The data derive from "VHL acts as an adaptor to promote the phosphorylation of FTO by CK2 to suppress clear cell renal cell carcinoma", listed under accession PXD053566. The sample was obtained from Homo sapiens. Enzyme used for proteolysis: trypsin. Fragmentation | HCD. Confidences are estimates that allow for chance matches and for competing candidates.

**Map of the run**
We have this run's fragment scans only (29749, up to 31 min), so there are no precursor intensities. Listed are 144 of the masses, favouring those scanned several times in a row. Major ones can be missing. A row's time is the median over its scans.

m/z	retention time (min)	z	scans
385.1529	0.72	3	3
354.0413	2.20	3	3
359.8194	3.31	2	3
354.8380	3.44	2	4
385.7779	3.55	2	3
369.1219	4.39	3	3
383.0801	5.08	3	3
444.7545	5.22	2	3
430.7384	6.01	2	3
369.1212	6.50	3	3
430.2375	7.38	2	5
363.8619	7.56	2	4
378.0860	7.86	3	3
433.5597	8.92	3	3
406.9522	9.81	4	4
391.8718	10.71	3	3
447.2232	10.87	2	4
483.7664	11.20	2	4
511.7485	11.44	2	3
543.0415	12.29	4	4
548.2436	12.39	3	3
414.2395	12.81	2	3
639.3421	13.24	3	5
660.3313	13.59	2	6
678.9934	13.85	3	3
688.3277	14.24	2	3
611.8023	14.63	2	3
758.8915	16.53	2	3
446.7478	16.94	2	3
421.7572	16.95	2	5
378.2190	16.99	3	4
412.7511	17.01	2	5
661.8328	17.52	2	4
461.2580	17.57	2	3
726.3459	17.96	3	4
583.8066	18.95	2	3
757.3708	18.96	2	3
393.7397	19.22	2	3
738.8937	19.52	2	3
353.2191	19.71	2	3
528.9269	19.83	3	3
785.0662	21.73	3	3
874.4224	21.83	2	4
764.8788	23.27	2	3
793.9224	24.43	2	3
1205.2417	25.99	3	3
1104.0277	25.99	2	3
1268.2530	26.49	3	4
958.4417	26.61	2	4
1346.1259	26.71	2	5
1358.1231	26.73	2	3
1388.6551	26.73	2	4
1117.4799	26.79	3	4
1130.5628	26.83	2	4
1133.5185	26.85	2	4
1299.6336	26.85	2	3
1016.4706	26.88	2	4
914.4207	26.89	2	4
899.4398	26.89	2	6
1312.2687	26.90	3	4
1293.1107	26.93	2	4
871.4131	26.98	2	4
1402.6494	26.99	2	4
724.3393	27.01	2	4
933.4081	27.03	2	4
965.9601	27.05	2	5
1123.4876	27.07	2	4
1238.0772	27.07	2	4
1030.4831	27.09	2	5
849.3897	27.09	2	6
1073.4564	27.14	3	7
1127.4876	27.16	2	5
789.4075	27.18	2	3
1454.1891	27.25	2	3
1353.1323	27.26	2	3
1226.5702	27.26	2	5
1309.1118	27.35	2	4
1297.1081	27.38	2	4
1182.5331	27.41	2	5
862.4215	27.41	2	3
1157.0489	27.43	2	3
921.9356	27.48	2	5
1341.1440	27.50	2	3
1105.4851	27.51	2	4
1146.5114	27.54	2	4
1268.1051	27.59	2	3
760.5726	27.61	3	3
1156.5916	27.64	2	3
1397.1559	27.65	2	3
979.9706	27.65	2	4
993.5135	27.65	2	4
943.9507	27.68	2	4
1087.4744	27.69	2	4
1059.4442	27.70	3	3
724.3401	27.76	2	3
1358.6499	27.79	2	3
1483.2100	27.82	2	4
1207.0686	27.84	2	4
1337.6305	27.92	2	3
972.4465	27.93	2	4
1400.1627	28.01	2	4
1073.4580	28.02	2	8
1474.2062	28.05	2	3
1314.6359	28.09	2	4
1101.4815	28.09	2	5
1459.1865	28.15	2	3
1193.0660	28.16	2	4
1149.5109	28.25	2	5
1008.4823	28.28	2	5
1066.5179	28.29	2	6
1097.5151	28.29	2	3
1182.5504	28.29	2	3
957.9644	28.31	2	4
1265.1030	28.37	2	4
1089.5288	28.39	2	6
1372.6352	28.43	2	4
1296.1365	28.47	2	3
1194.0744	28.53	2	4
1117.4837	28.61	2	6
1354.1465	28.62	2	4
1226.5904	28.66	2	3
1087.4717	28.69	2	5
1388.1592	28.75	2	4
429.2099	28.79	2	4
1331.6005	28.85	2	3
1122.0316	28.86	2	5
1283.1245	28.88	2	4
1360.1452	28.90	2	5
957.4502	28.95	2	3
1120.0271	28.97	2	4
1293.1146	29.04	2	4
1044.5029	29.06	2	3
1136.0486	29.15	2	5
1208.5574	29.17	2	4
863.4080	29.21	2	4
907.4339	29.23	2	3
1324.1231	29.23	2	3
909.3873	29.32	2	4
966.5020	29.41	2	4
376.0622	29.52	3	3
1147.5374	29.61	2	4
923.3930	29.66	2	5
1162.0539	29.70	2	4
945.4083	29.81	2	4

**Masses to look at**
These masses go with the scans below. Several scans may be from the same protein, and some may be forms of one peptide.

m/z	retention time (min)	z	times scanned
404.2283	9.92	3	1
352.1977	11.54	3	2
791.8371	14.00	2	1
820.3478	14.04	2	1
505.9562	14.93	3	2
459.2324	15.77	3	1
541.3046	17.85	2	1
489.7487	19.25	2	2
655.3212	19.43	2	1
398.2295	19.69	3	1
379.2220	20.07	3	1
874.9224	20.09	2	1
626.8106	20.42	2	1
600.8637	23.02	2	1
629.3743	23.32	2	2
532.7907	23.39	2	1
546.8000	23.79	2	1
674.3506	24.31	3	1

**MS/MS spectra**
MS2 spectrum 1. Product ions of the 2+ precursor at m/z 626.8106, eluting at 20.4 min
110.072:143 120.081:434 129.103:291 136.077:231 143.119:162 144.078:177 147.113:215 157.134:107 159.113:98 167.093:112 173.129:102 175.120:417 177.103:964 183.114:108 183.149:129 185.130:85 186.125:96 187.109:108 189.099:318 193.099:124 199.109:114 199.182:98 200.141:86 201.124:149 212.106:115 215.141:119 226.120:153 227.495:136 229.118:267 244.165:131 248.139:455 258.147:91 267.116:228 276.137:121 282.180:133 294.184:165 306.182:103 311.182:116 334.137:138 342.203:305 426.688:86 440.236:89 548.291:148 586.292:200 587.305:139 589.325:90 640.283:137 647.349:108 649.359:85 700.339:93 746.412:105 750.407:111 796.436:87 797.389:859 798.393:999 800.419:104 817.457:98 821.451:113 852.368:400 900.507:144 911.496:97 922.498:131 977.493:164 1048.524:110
Peak annotations:
147.113 y1 +K
548.291 y4 +C(+57.02)IQ
647.349 y5 +V
746.412 y6 +V
817.457 y7 +A
977.493 y8 +C(+57.02)
1048.524 y9 +A
276.137 b2 +(+57.02)-FA
129.103 y1-H2O
258.147 y2-NH3
800.419 y7-NH3
177.103 a1
248.139 a2
120.081 immonium F
Best match: (+57.02)-FAC(+57.02)AVVC(+57.02)IQK
Probability: 0.70

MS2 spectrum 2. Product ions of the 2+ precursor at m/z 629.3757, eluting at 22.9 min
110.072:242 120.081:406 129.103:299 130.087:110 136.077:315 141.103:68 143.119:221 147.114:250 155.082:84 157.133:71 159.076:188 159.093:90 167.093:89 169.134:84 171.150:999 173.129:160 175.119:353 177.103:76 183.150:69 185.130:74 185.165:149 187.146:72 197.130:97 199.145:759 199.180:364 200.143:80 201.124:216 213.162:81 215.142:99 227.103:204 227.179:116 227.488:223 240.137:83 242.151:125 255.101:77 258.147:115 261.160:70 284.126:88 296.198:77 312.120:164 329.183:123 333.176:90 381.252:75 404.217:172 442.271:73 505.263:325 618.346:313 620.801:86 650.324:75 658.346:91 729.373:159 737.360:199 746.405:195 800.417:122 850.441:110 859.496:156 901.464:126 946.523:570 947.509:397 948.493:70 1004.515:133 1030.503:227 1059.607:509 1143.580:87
Peak annotations:
147.114 y1 +K
333.176 y2 +E(+57.02)
404.217 y3 +A
505.263 y4 +T
618.346 y5 +L
746.405 y6 +Q
859.496 y7 +L
946.523 y8 +S
1059.607 y9 +I
199.145 b2 +VV
129.103 y1-H2O
130.087 y1-NH3
729.373 y6-NH3
381.252 b4-H2O
171.150 a2
329.183 int. SLQ
442.271 int. ISLQ
Best match: VVISLQLTAE(+57.02)K
Probability: 0.90

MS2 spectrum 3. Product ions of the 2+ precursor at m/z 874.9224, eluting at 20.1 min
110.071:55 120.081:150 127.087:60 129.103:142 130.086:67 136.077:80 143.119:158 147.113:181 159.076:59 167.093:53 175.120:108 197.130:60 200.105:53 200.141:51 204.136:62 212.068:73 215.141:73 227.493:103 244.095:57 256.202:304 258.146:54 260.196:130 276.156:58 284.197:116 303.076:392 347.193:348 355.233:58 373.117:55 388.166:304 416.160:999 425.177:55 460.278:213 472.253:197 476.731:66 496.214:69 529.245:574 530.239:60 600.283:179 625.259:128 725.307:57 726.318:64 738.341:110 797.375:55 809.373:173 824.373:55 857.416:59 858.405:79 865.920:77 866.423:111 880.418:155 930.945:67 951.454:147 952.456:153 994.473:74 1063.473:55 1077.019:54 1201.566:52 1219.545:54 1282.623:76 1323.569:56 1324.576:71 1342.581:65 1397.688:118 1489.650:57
Peak annotations:
147.113 y1 +K
204.136 y2 +G
725.307 y6
824.373 y7 +V
952.456 y8 +Q
476.731 y8++
129.103 y1-H2O
130.086 y1-NH3
1063.473 y9-NH3
215.141 a2
865.920 p-H2O++
866.423 p-NH3++
136.077 immonium Y
Best match: ELAQQVQQVADD(+57.02)YGK
Probability: 0.20
Other possibilities: ELAQQVQQVAD(+57.02)DYGK (confidence 0.20)
Too few site-determining ions to place the modification firmly.

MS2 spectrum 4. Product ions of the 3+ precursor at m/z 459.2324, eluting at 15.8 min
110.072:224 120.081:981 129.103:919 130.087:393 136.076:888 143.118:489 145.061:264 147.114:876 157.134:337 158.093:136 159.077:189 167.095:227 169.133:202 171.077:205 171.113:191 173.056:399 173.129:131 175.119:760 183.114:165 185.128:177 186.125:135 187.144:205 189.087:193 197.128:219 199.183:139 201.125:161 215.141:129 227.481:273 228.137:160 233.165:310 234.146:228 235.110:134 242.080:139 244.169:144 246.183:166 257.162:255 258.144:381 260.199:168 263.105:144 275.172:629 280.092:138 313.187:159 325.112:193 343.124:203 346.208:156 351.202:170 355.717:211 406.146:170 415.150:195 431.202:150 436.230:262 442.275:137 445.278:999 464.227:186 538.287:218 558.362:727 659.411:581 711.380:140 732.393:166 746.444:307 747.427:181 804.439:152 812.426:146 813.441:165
Peak annotations:
147.114 y1 +K
275.172 y2 +Q
711.380 y5 +LEH(+57.02)
812.426 y6 +T
129.103 y1-H2O
130.087 y1-NH3
257.162 y2-H2O
258.144 y2-NH3
233.165 a2
110.072 immonium H
120.081 immonium F
Best match: LFDSTTLEH(+57.02)QK
Probability: 0.25
Other possibilities: LFDSTTLE(+57.02)HQK (confidence 0.15); NISELFYYAQK (confidence 0.10)

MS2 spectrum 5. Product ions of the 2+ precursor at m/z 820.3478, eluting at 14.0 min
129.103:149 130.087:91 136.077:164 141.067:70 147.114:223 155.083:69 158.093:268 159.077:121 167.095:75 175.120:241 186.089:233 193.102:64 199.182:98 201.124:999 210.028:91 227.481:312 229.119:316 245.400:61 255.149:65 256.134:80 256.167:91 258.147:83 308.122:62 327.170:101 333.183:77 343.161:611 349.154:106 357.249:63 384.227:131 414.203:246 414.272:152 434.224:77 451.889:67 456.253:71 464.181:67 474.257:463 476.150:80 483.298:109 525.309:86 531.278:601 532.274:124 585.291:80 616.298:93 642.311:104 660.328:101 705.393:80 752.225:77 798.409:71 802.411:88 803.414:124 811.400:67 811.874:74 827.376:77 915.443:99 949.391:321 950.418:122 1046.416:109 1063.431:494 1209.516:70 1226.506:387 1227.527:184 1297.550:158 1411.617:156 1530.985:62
Peak annotations:
147.114 y1 +K
474.257 y4 +PTE
660.328 y5 +E(+57.02)
949.391 y7 +C(+57.02)E
1063.431 y8 +N
1226.506 y9 +Y
1297.550 y10 +A
229.119 b2 +DI
343.161 b3 +N
414.203 b4 +A
129.103 y1-H2O
130.087 y1-NH3
258.147 y2-H2O
456.253 y4-H2O
642.311 y5-H2O
1046.416 y8-NH3
201.124 a2
158.093 int. NA-CO
186.089 int. NA
349.154 int. NAY
476.150 int. C(+57.02)EE(+57.02)
136.077 immonium Y
Best match: DINAYNC(+57.02)EE(+57.02)PTEK
Probability: 0.50
Other possibilities: DINAYNC(+57.02)EEPTE(+57.02)K (confidence 0.35)
Too few site-determining ions to place the modification firmly.

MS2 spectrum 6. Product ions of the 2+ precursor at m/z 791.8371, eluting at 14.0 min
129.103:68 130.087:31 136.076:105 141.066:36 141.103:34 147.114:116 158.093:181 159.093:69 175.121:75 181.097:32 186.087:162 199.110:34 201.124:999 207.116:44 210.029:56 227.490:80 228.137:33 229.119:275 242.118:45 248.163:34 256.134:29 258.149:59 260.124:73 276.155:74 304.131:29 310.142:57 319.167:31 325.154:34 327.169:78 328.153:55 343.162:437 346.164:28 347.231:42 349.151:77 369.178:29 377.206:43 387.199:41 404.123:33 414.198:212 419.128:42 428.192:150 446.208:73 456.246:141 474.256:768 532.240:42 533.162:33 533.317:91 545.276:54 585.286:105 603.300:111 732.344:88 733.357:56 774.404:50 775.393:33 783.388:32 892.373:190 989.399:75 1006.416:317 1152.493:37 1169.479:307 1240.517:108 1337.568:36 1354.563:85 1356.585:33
Peak annotations:
147.114 y1 +K
276.155 y2 +E
377.206 y3 +T
474.256 y4 +P
603.300 y5 +E
732.344 y6 +E
892.373 y7 +C(+57.02)
1006.416 y8 +N
1169.479 y9 +Y
1240.517 y10 +A
1354.563 y11 +N
229.119 b2 +DI
343.162 b3 +N
414.198 b4 +A
129.103 y1-H2O
130.087 y1-NH3
456.246 y4-H2O
585.286 y5-H2O
989.399 y8-NH3
325.154 b3-H2O
201.124 a2
158.093 int. NA-CO
181.097 int. PT-H2O
186.087 int. NA
199.110 int. PT
310.142 int. EPT-H2O
328.153 int. EPT
349.151 int. NAY
404.123 int. NC(+57.02)E
136.076 immonium Y
Best match: DINAYNC(+57.02)EEPTEK
Probability: 0.99

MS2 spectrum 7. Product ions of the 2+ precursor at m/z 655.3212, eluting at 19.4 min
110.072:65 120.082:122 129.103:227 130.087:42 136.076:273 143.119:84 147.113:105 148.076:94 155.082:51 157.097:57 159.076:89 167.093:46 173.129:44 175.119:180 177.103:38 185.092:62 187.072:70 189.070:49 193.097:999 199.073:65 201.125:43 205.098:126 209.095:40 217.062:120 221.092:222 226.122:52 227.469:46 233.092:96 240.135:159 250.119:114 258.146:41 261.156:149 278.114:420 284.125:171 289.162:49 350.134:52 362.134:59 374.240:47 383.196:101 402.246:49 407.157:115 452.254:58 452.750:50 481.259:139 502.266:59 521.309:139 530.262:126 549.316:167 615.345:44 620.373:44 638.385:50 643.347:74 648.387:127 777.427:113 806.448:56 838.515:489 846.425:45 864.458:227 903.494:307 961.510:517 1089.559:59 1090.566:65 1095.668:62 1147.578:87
Peak annotations:
147.113 y1 +K
261.156 y2 +N
374.240 y3 +I
521.309 y4 +F
620.373 y5 +V
806.448 y7 +GE
903.494 y8 +P
452.254 y8++
1089.559 y10 +GE
221.092 b1 +(+57.02)-Y
278.114 b2 +G
407.157 b3 +E
129.103 y1-H2O
130.087 y1-NH3
193.097 a1
250.119 a2
155.082 int. PG
159.076 int. GE-CO
187.072 int. GE
284.125 int. GEP
383.196 int. PGEV
530.262 int. PGEVF
643.347 int. PGEVFI
120.082 immonium F
136.076 immonium Y
1090.566 y10 isotope
Best match: (+57.02)-YGEPGEVFINK
Probability: 0.80
Other possibilities: YGE(+57.02)PGEVFINK (confidence 0.05)
Too few site-determining ions to place the modification firmly.

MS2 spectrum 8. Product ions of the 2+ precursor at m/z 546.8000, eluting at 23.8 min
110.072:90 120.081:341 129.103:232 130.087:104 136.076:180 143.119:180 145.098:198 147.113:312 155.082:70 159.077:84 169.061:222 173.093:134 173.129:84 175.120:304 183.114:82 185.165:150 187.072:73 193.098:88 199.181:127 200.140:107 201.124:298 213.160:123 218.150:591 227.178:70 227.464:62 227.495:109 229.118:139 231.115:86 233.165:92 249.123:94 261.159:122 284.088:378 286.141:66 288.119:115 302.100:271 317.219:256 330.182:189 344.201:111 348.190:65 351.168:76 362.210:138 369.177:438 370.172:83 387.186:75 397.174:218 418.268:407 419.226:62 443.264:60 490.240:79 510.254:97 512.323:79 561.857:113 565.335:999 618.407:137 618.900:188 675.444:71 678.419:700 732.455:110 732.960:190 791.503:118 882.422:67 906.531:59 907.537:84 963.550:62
Peak annotations:
147.113 y1 +K
218.150 y2 +A
317.219 y3 +V
418.268 y4 +T
565.335 y5 +F
678.419 y6 +L
791.503 y7 +L
906.531 y8 +D
963.550 y9 +G
187.072 b2 +EG
302.100 b3 +D
129.103 y1-H2O
130.087 y1-NH3
200.140 y2-H2O
201.124 y2-NH3
169.061 b2-H2O
284.088 b3-H2O
397.174 b4-H2O
510.254 b5-H2O
159.077 a2
199.181 int. LL-CO
227.178 int. LL
229.118 int. DL
231.115 int. FT-H2O
233.165 int. LF-CO
249.123 int. FT
261.159 int. LF
286.141 int. GDL
330.182 int. FTV-H2O
344.201 int. LFT-H2O
348.190 int. FTV
362.210 int. LFT
120.081 immonium F
Best match: EGDLLFTVAK
Probability: 0.99

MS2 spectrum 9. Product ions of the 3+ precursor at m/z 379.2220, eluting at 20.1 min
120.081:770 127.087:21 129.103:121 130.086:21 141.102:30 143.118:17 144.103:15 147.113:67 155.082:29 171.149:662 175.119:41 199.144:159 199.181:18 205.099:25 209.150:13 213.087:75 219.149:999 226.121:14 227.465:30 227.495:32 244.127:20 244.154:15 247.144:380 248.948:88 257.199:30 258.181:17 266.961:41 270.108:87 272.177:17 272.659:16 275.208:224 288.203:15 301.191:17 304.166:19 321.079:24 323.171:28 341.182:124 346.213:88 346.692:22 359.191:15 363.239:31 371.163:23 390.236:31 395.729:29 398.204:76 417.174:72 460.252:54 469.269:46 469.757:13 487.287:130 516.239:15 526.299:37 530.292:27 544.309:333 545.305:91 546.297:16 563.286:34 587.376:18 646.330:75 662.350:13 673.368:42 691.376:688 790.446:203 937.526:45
Peak annotations:
147.113 y1 +K
275.208 y2 +K
390.236 y3 +D
487.287 y4 +P
544.309 y5 +G
272.659 y5++
691.376 y6 +F
790.446 y7 +V
395.729 y7++
937.526 y8 +F
199.144 b2 +VV
346.213 b3 +F
129.103 y1-H2O
130.086 y1-NH3
257.199 y2-H2O
258.181 y2-NH3
526.299 y5-H2O
673.368 y6-H2O
460.252 y8-H2O++
171.149 a2
127.087 int. GP-CO
155.082 int. GP
205.099 int. FG
213.087 int. PD
219.149 int. VF-CO
247.144 int. VF
270.108 int. GPD
304.166 int. VFG
341.182 int. PDK
398.204 int. GPDK
417.174 int. FGPD
120.081 immonium F
Best match: VVFVFGPDKK
Probability: 0.99

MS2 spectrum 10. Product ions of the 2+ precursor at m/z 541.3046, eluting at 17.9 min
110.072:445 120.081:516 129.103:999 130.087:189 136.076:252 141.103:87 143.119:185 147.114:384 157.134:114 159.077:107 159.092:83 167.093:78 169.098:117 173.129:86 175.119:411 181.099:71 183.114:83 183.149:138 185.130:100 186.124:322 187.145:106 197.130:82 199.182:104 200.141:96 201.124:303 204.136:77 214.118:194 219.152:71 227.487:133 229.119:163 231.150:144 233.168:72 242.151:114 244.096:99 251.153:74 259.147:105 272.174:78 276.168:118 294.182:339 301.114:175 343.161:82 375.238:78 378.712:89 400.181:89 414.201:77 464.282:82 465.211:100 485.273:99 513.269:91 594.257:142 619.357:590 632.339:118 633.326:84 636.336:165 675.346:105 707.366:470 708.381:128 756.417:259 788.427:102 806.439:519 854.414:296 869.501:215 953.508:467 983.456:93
Peak annotations:
147.114 y1 +K
294.182 y2 +F
464.282 y4 +GI
636.336 y5 +D(+57.02)
707.366 y6 +A
806.439 y7 +V
953.508 y8 +F
276.168 b2 +KF
375.238 b3 +V
675.346 b6 +AD(+57.02)G
788.427 b7 +I
129.103 y1-H2O
130.087 y1-NH3
259.147 b2-NH3
301.114 int. AD(+57.02)G
343.161 int. VAD(+57.02)
400.181 int. VAD(+57.02)G
414.201 int. AD(+57.02)GI
120.081 immonium F
Best match: KFVAD(+57.02)GIFK
Probability: 0.90

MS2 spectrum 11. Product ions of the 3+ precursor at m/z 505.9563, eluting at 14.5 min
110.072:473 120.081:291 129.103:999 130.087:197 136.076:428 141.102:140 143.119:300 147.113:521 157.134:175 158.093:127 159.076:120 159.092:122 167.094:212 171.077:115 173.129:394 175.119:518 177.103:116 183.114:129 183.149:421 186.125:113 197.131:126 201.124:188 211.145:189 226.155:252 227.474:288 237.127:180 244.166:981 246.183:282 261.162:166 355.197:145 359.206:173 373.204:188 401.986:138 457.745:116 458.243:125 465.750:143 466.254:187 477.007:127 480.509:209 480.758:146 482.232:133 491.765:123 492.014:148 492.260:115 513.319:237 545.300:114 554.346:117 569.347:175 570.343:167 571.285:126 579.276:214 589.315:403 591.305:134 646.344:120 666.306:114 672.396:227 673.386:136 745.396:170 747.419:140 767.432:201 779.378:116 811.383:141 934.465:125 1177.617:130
Peak annotations:
147.113 y1 +K
244.166 y2 +P
373.204 y3 +E
672.396 y6 +SIV
1177.617 y10
589.315 y10++
226.155 b2 +KP
745.396 b6
466.254 b8++ +VS
129.103 y1-H2O
130.087 y1-NH3
355.197 y3-H2O
457.745 b8-NH3++
110.072 immonium H
458.243 b8-NH3++ isotope
Best match: KPLPDH(+57.02)VSIVEPK
Probability: 0.35
Other possibilities: KPLPD(+57.02)HVSIVEPK (confidence 0.35)
Too few site-determining ions to place the modification firmly.

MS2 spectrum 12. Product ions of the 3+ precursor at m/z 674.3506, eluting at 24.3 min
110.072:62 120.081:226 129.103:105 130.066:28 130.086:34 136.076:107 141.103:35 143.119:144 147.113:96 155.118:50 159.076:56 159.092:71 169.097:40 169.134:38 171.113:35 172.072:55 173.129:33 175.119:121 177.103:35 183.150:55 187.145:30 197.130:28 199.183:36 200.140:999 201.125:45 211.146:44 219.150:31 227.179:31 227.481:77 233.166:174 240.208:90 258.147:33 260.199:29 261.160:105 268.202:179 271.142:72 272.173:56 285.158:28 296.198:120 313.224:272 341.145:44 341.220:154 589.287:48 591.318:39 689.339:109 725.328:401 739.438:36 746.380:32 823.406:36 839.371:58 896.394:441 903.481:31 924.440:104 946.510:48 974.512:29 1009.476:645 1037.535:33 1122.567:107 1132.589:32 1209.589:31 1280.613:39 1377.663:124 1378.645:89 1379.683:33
Peak annotations:
175.119 y1 +R
823.406 y6
924.440 y7 +T
1037.535 y8 +I
1209.589 y9 +D(+57.02)
1280.613 y10 +A
1377.663 y11 +P
689.339 y11++
261.160 b2 +LF
233.166 a2
120.081 immonium F
Best match: LFVGNLPAD(+57.02)ITEDEFKR
Probability: 0.75

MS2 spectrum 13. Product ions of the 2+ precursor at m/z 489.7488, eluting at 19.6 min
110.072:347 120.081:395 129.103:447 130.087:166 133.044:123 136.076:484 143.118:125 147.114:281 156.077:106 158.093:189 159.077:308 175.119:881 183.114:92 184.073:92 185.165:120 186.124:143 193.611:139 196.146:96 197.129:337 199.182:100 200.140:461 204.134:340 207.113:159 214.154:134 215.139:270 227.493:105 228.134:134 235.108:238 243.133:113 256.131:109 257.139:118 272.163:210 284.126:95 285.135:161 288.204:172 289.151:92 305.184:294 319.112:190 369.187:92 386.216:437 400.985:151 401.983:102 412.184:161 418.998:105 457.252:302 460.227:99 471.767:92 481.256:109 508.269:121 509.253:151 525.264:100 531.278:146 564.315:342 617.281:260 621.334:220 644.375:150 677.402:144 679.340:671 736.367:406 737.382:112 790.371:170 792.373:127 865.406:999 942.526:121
Peak annotations:
175.119 y1 +R
564.315 y4 +FLE
736.367 y5 +D(+57.02)
865.406 y6 +E
243.133 b2 +IE
158.093 y1-NH3
215.139 a2
120.081 immonium F
Best match: IED(+57.02)FLER
Probability: 0.45
Other possibilities: IEDFLE(+57.02)R (confidence 0.10)
Too few site-determining ions to place the modification firmly.

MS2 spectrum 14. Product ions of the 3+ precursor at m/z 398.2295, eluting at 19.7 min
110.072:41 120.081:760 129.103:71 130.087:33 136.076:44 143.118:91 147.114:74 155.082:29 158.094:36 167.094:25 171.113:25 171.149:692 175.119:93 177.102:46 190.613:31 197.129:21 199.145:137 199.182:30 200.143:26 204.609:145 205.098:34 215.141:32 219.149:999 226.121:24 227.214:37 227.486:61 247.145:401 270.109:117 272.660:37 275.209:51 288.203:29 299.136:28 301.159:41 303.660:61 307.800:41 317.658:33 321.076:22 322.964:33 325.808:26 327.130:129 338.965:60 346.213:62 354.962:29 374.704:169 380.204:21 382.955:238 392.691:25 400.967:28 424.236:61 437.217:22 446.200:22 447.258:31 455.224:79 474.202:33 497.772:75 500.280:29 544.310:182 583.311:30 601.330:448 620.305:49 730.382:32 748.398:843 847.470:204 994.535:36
Relative to scan 9, the neutral mass is about 57.02 Da heavier. The peaks in common include that scan's b2, b3, y1 and y2. Shifted by that mass: that scan's y3 to 447.258, y4 to 544.310, y5 to 601.330, y6 to 748.398, y7 to 847.470.
Peak annotations:
147.114 y1 +K
275.209 y2 +K
447.258 y3 +D(+57.02)
544.310 y4 +P
272.660 y4++
601.330 y5 +G
748.398 y6 +F
374.704 y6++
847.470 y7 +V
424.236 y7++
994.535 y8 +F
497.772 y8++
199.145 b2 +VV
346.213 b3 +F
129.103 y1-H2O
130.087 y1-NH3
730.382 y6-H2O
171.149 a2
155.082 int. GP
177.102 int. FG-CO
205.098 int. FG
219.149 int. VF-CO
247.145 int. VF
270.109 int. PD(+57.02)
327.130 int. GPD(+57.02)
455.224 int. GPD(+57.02)K
474.202 int. FGPD(+57.02)
120.081 immonium F
Best match: VVFVFGPD(+57.02)KK
Probability: 0.90

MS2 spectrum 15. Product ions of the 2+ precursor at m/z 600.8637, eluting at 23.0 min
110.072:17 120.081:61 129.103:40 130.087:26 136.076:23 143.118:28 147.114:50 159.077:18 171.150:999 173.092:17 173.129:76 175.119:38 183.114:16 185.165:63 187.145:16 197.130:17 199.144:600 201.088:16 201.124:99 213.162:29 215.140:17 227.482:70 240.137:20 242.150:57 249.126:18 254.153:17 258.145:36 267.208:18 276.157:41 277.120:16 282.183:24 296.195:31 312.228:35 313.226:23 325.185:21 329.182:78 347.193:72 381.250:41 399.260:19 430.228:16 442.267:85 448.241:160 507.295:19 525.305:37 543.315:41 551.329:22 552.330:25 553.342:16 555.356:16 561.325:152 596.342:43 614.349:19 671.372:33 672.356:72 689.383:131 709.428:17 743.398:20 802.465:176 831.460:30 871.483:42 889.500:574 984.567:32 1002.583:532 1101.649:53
Against scan 2, the neutral mass is about 57.02 Da lighter. Shared peaks include scan 2's b2 and y1. Moved by the same mass: scan 2's y2 to 276.157, y3 to 347.193, y4 to 448.241, y5 to 561.325, y6 to 689.383.
Peak annotations:
147.114 y1 +K
276.157 y2 +E
347.193 y3 +A
448.241 y4 +T
561.325 y5 +L
689.383 y6 +Q
802.465 y7 +L
889.500 y8 +S
1002.583 y9 +I
1101.649 y10 +V
551.329 y10++
199.144 b2 +VV
312.228 b3 +I
399.260 b4 +S
129.103 y1-H2O
130.087 y1-NH3
258.145 y2-H2O
329.182 y3-H2O
430.228 y4-H2O
543.315 y5-H2O
671.372 y6-H2O
672.356 y6-NH3
871.483 y8-H2O
984.567 y9-H2O
381.250 b4-H2O
171.150 a2
173.092 int. TA
173.129 int. IS-CO
183.114 int. IS-H2O
185.165 int. VI-CO
187.145 int. LT-CO
197.130 int. LT-H2O
201.088 int. AE
201.124 int. IS
213.162 int. VI
215.140 int. LT
242.150 int. LQ
442.267 int. ISLQ
Best match: VVISLQLTAEK
Probability: 0.99

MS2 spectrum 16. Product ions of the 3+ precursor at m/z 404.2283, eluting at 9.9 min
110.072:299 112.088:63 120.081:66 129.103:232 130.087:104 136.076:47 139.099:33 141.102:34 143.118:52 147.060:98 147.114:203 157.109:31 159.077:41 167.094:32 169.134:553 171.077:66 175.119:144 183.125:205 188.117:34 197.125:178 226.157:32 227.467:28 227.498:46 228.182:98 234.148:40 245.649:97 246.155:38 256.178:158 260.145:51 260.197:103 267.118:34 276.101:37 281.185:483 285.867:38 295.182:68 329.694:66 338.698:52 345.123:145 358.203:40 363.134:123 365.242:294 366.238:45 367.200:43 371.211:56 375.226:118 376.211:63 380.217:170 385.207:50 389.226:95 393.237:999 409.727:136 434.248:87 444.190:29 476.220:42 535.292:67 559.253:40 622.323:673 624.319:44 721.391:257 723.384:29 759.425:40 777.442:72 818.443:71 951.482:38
Peak annotations:
147.114 y1 +K
434.248 y3 +M(+57.02)V
535.292 y4 +T
622.323 y5 +S
721.391 y6 +V
818.443 y7 +P
409.727 y7++
256.178 b2 +RV
393.237 b3 +H
197.125 b3++
245.649 b4++ +P
295.182 b5++ +V
338.698 b6++ +S
777.442 b7 +T
389.226 b7++
129.103 y1-H2O
130.087 y1-NH3
120.081 b2-NH3++
375.226 b3-H2O
376.211 b3-NH3
188.117 b3-H2O++
329.694 b6-H2O++
759.425 b7-H2O
380.217 b7-H2O++
228.182 a2
365.242 a3
385.207 int. PVST
476.220 int. VSTM(+57.02)
110.072 immonium H
112.088 immonium R-NH3
Best match: RVHPVSTM(+57.02)VK
Probability: 0.75

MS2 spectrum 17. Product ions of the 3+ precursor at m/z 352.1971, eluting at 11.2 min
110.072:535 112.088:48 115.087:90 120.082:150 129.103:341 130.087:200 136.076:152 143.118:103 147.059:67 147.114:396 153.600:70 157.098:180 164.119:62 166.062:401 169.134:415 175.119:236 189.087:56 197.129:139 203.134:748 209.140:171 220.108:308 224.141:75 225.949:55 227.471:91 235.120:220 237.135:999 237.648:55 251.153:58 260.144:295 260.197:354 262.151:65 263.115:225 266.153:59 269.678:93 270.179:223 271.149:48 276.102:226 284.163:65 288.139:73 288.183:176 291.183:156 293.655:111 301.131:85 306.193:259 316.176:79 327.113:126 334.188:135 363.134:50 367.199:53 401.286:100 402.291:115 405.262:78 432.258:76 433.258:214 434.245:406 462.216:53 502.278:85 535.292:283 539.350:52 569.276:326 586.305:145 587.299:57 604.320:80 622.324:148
Peak annotations:
147.114 y1 +K
434.245 y3 +M(+57.02)V
535.292 y4 +T
622.324 y5 +S
237.135 b2 +VH
334.188 b3 +P
433.258 b4 +V
129.103 y1-H2O
130.087 y1-NH3
604.320 y5-H2O
316.176 b3-H2O
502.278 b5-H2O
209.140 a2
306.193 a3
405.262 a4
266.153 int. PVS-H2O
284.163 int. PVS
110.072 immonium H
Best match: VHPVSTM(+57.02)VK
Probability: 0.75

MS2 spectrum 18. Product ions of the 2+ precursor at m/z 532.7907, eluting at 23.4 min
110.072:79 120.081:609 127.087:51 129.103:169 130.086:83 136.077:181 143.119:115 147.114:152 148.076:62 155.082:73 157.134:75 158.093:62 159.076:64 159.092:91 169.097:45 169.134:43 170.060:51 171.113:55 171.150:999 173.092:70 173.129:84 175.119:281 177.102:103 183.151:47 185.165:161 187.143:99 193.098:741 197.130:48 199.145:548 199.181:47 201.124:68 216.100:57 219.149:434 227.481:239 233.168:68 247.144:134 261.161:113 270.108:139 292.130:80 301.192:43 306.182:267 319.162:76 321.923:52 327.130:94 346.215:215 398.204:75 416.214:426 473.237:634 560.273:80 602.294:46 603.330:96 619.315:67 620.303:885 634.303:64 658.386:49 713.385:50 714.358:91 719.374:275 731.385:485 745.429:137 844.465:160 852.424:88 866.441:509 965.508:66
Compared with scan 9, this peptide measures about 71.08 Da lighter. Recurring here: that scan's b2, b3 and y1. Moved by the same mass: scan 9's y3 to 319.162 (y2 here), y4 to 416.214 (y3 here), y5 to 473.237 (y4 here), y6 to 620.303 (y5 here), y7 to 719.374 (y6 here).
Peak annotations:
147.114 y1 +K
319.162 y2 +D(+57.02)
416.214 y3 +P
473.237 y4 +G
620.303 y5 +F
719.374 y6 +V
866.441 y7 +F
965.508 y8 +V
199.145 b2 +VV
346.215 b3 +F
129.103 y1-H2O
130.086 y1-NH3
398.204 y3-H2O
602.294 y5-H2O
171.150 a2
127.087 int. GP-CO
155.082 int. GP
219.149 int. VF-CO
247.144 int. VF
270.108 int. PD(+57.02)
327.130 int. GPD(+57.02)
120.081 immonium F
Best match: VVFVFGPD(+57.02)K
Probability: 0.90

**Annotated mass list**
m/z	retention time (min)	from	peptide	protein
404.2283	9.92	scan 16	RVHPVSTM(+57.02)VK (uncertain)	LDHC, if the peptide is right
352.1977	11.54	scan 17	VHPVSTM(+57.02)VK (uncertain)	LDHC, if the peptide is right
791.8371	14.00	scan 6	DINAYNC(+57.02)EEPTEK	PRDX6
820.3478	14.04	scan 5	DINAYNC(+57.02)EE(+57.02)PTEK (site uncertain)	PRDX6
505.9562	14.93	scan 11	KPLPDH(+57.02)VSIVEPK (only a guess)	RPS3, if the peptide is right
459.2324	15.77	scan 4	LFDSTTLEH(+57.02)QK (only a guess)	EIF3I, if the peptide is right
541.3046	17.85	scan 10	KFVAD(+57.02)GIFK	RPS3
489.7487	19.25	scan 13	IED(+57.02)FLER (only a guess)	RPS9, if the peptide is right
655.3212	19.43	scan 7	(+57.02)-YGEPGEVFINK (site uncertain)	SFPQ
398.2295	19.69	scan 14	VVFVFGPD(+57.02)KK	PRDX6
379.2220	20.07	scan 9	VVFVFGPDKK	PRDX6
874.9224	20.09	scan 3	ELAQQVQQVADD(+57.02)YGK (only a guess)	DDX17, if the peptide is right
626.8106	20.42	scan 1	(+57.02)-FAC(+57.02)AVVC(+57.02)IQK (uncertain)	ABCE1, if the peptide is right
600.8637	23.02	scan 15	VVISLQLTAEK	PRDX6
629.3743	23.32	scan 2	VVISLQLTAE(+57.02)K	PRDX6
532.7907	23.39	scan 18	VVFVFGPD(+57.02)K	PRDX6
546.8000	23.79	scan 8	EGDLLFTVAK	EIF3I
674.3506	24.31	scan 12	LFVGNLPAD(+57.02)ITEDEFKR (uncertain)	SFPQ, if the peptide is right

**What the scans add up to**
- Scans 2, 5, 6, 9, 14, 15 and 18: 4 peptides of Peroxiredoxin-6 (PRDX6, P30041). These scans cover residues 85-97, 133-142 and 163-173 of its 224 residues.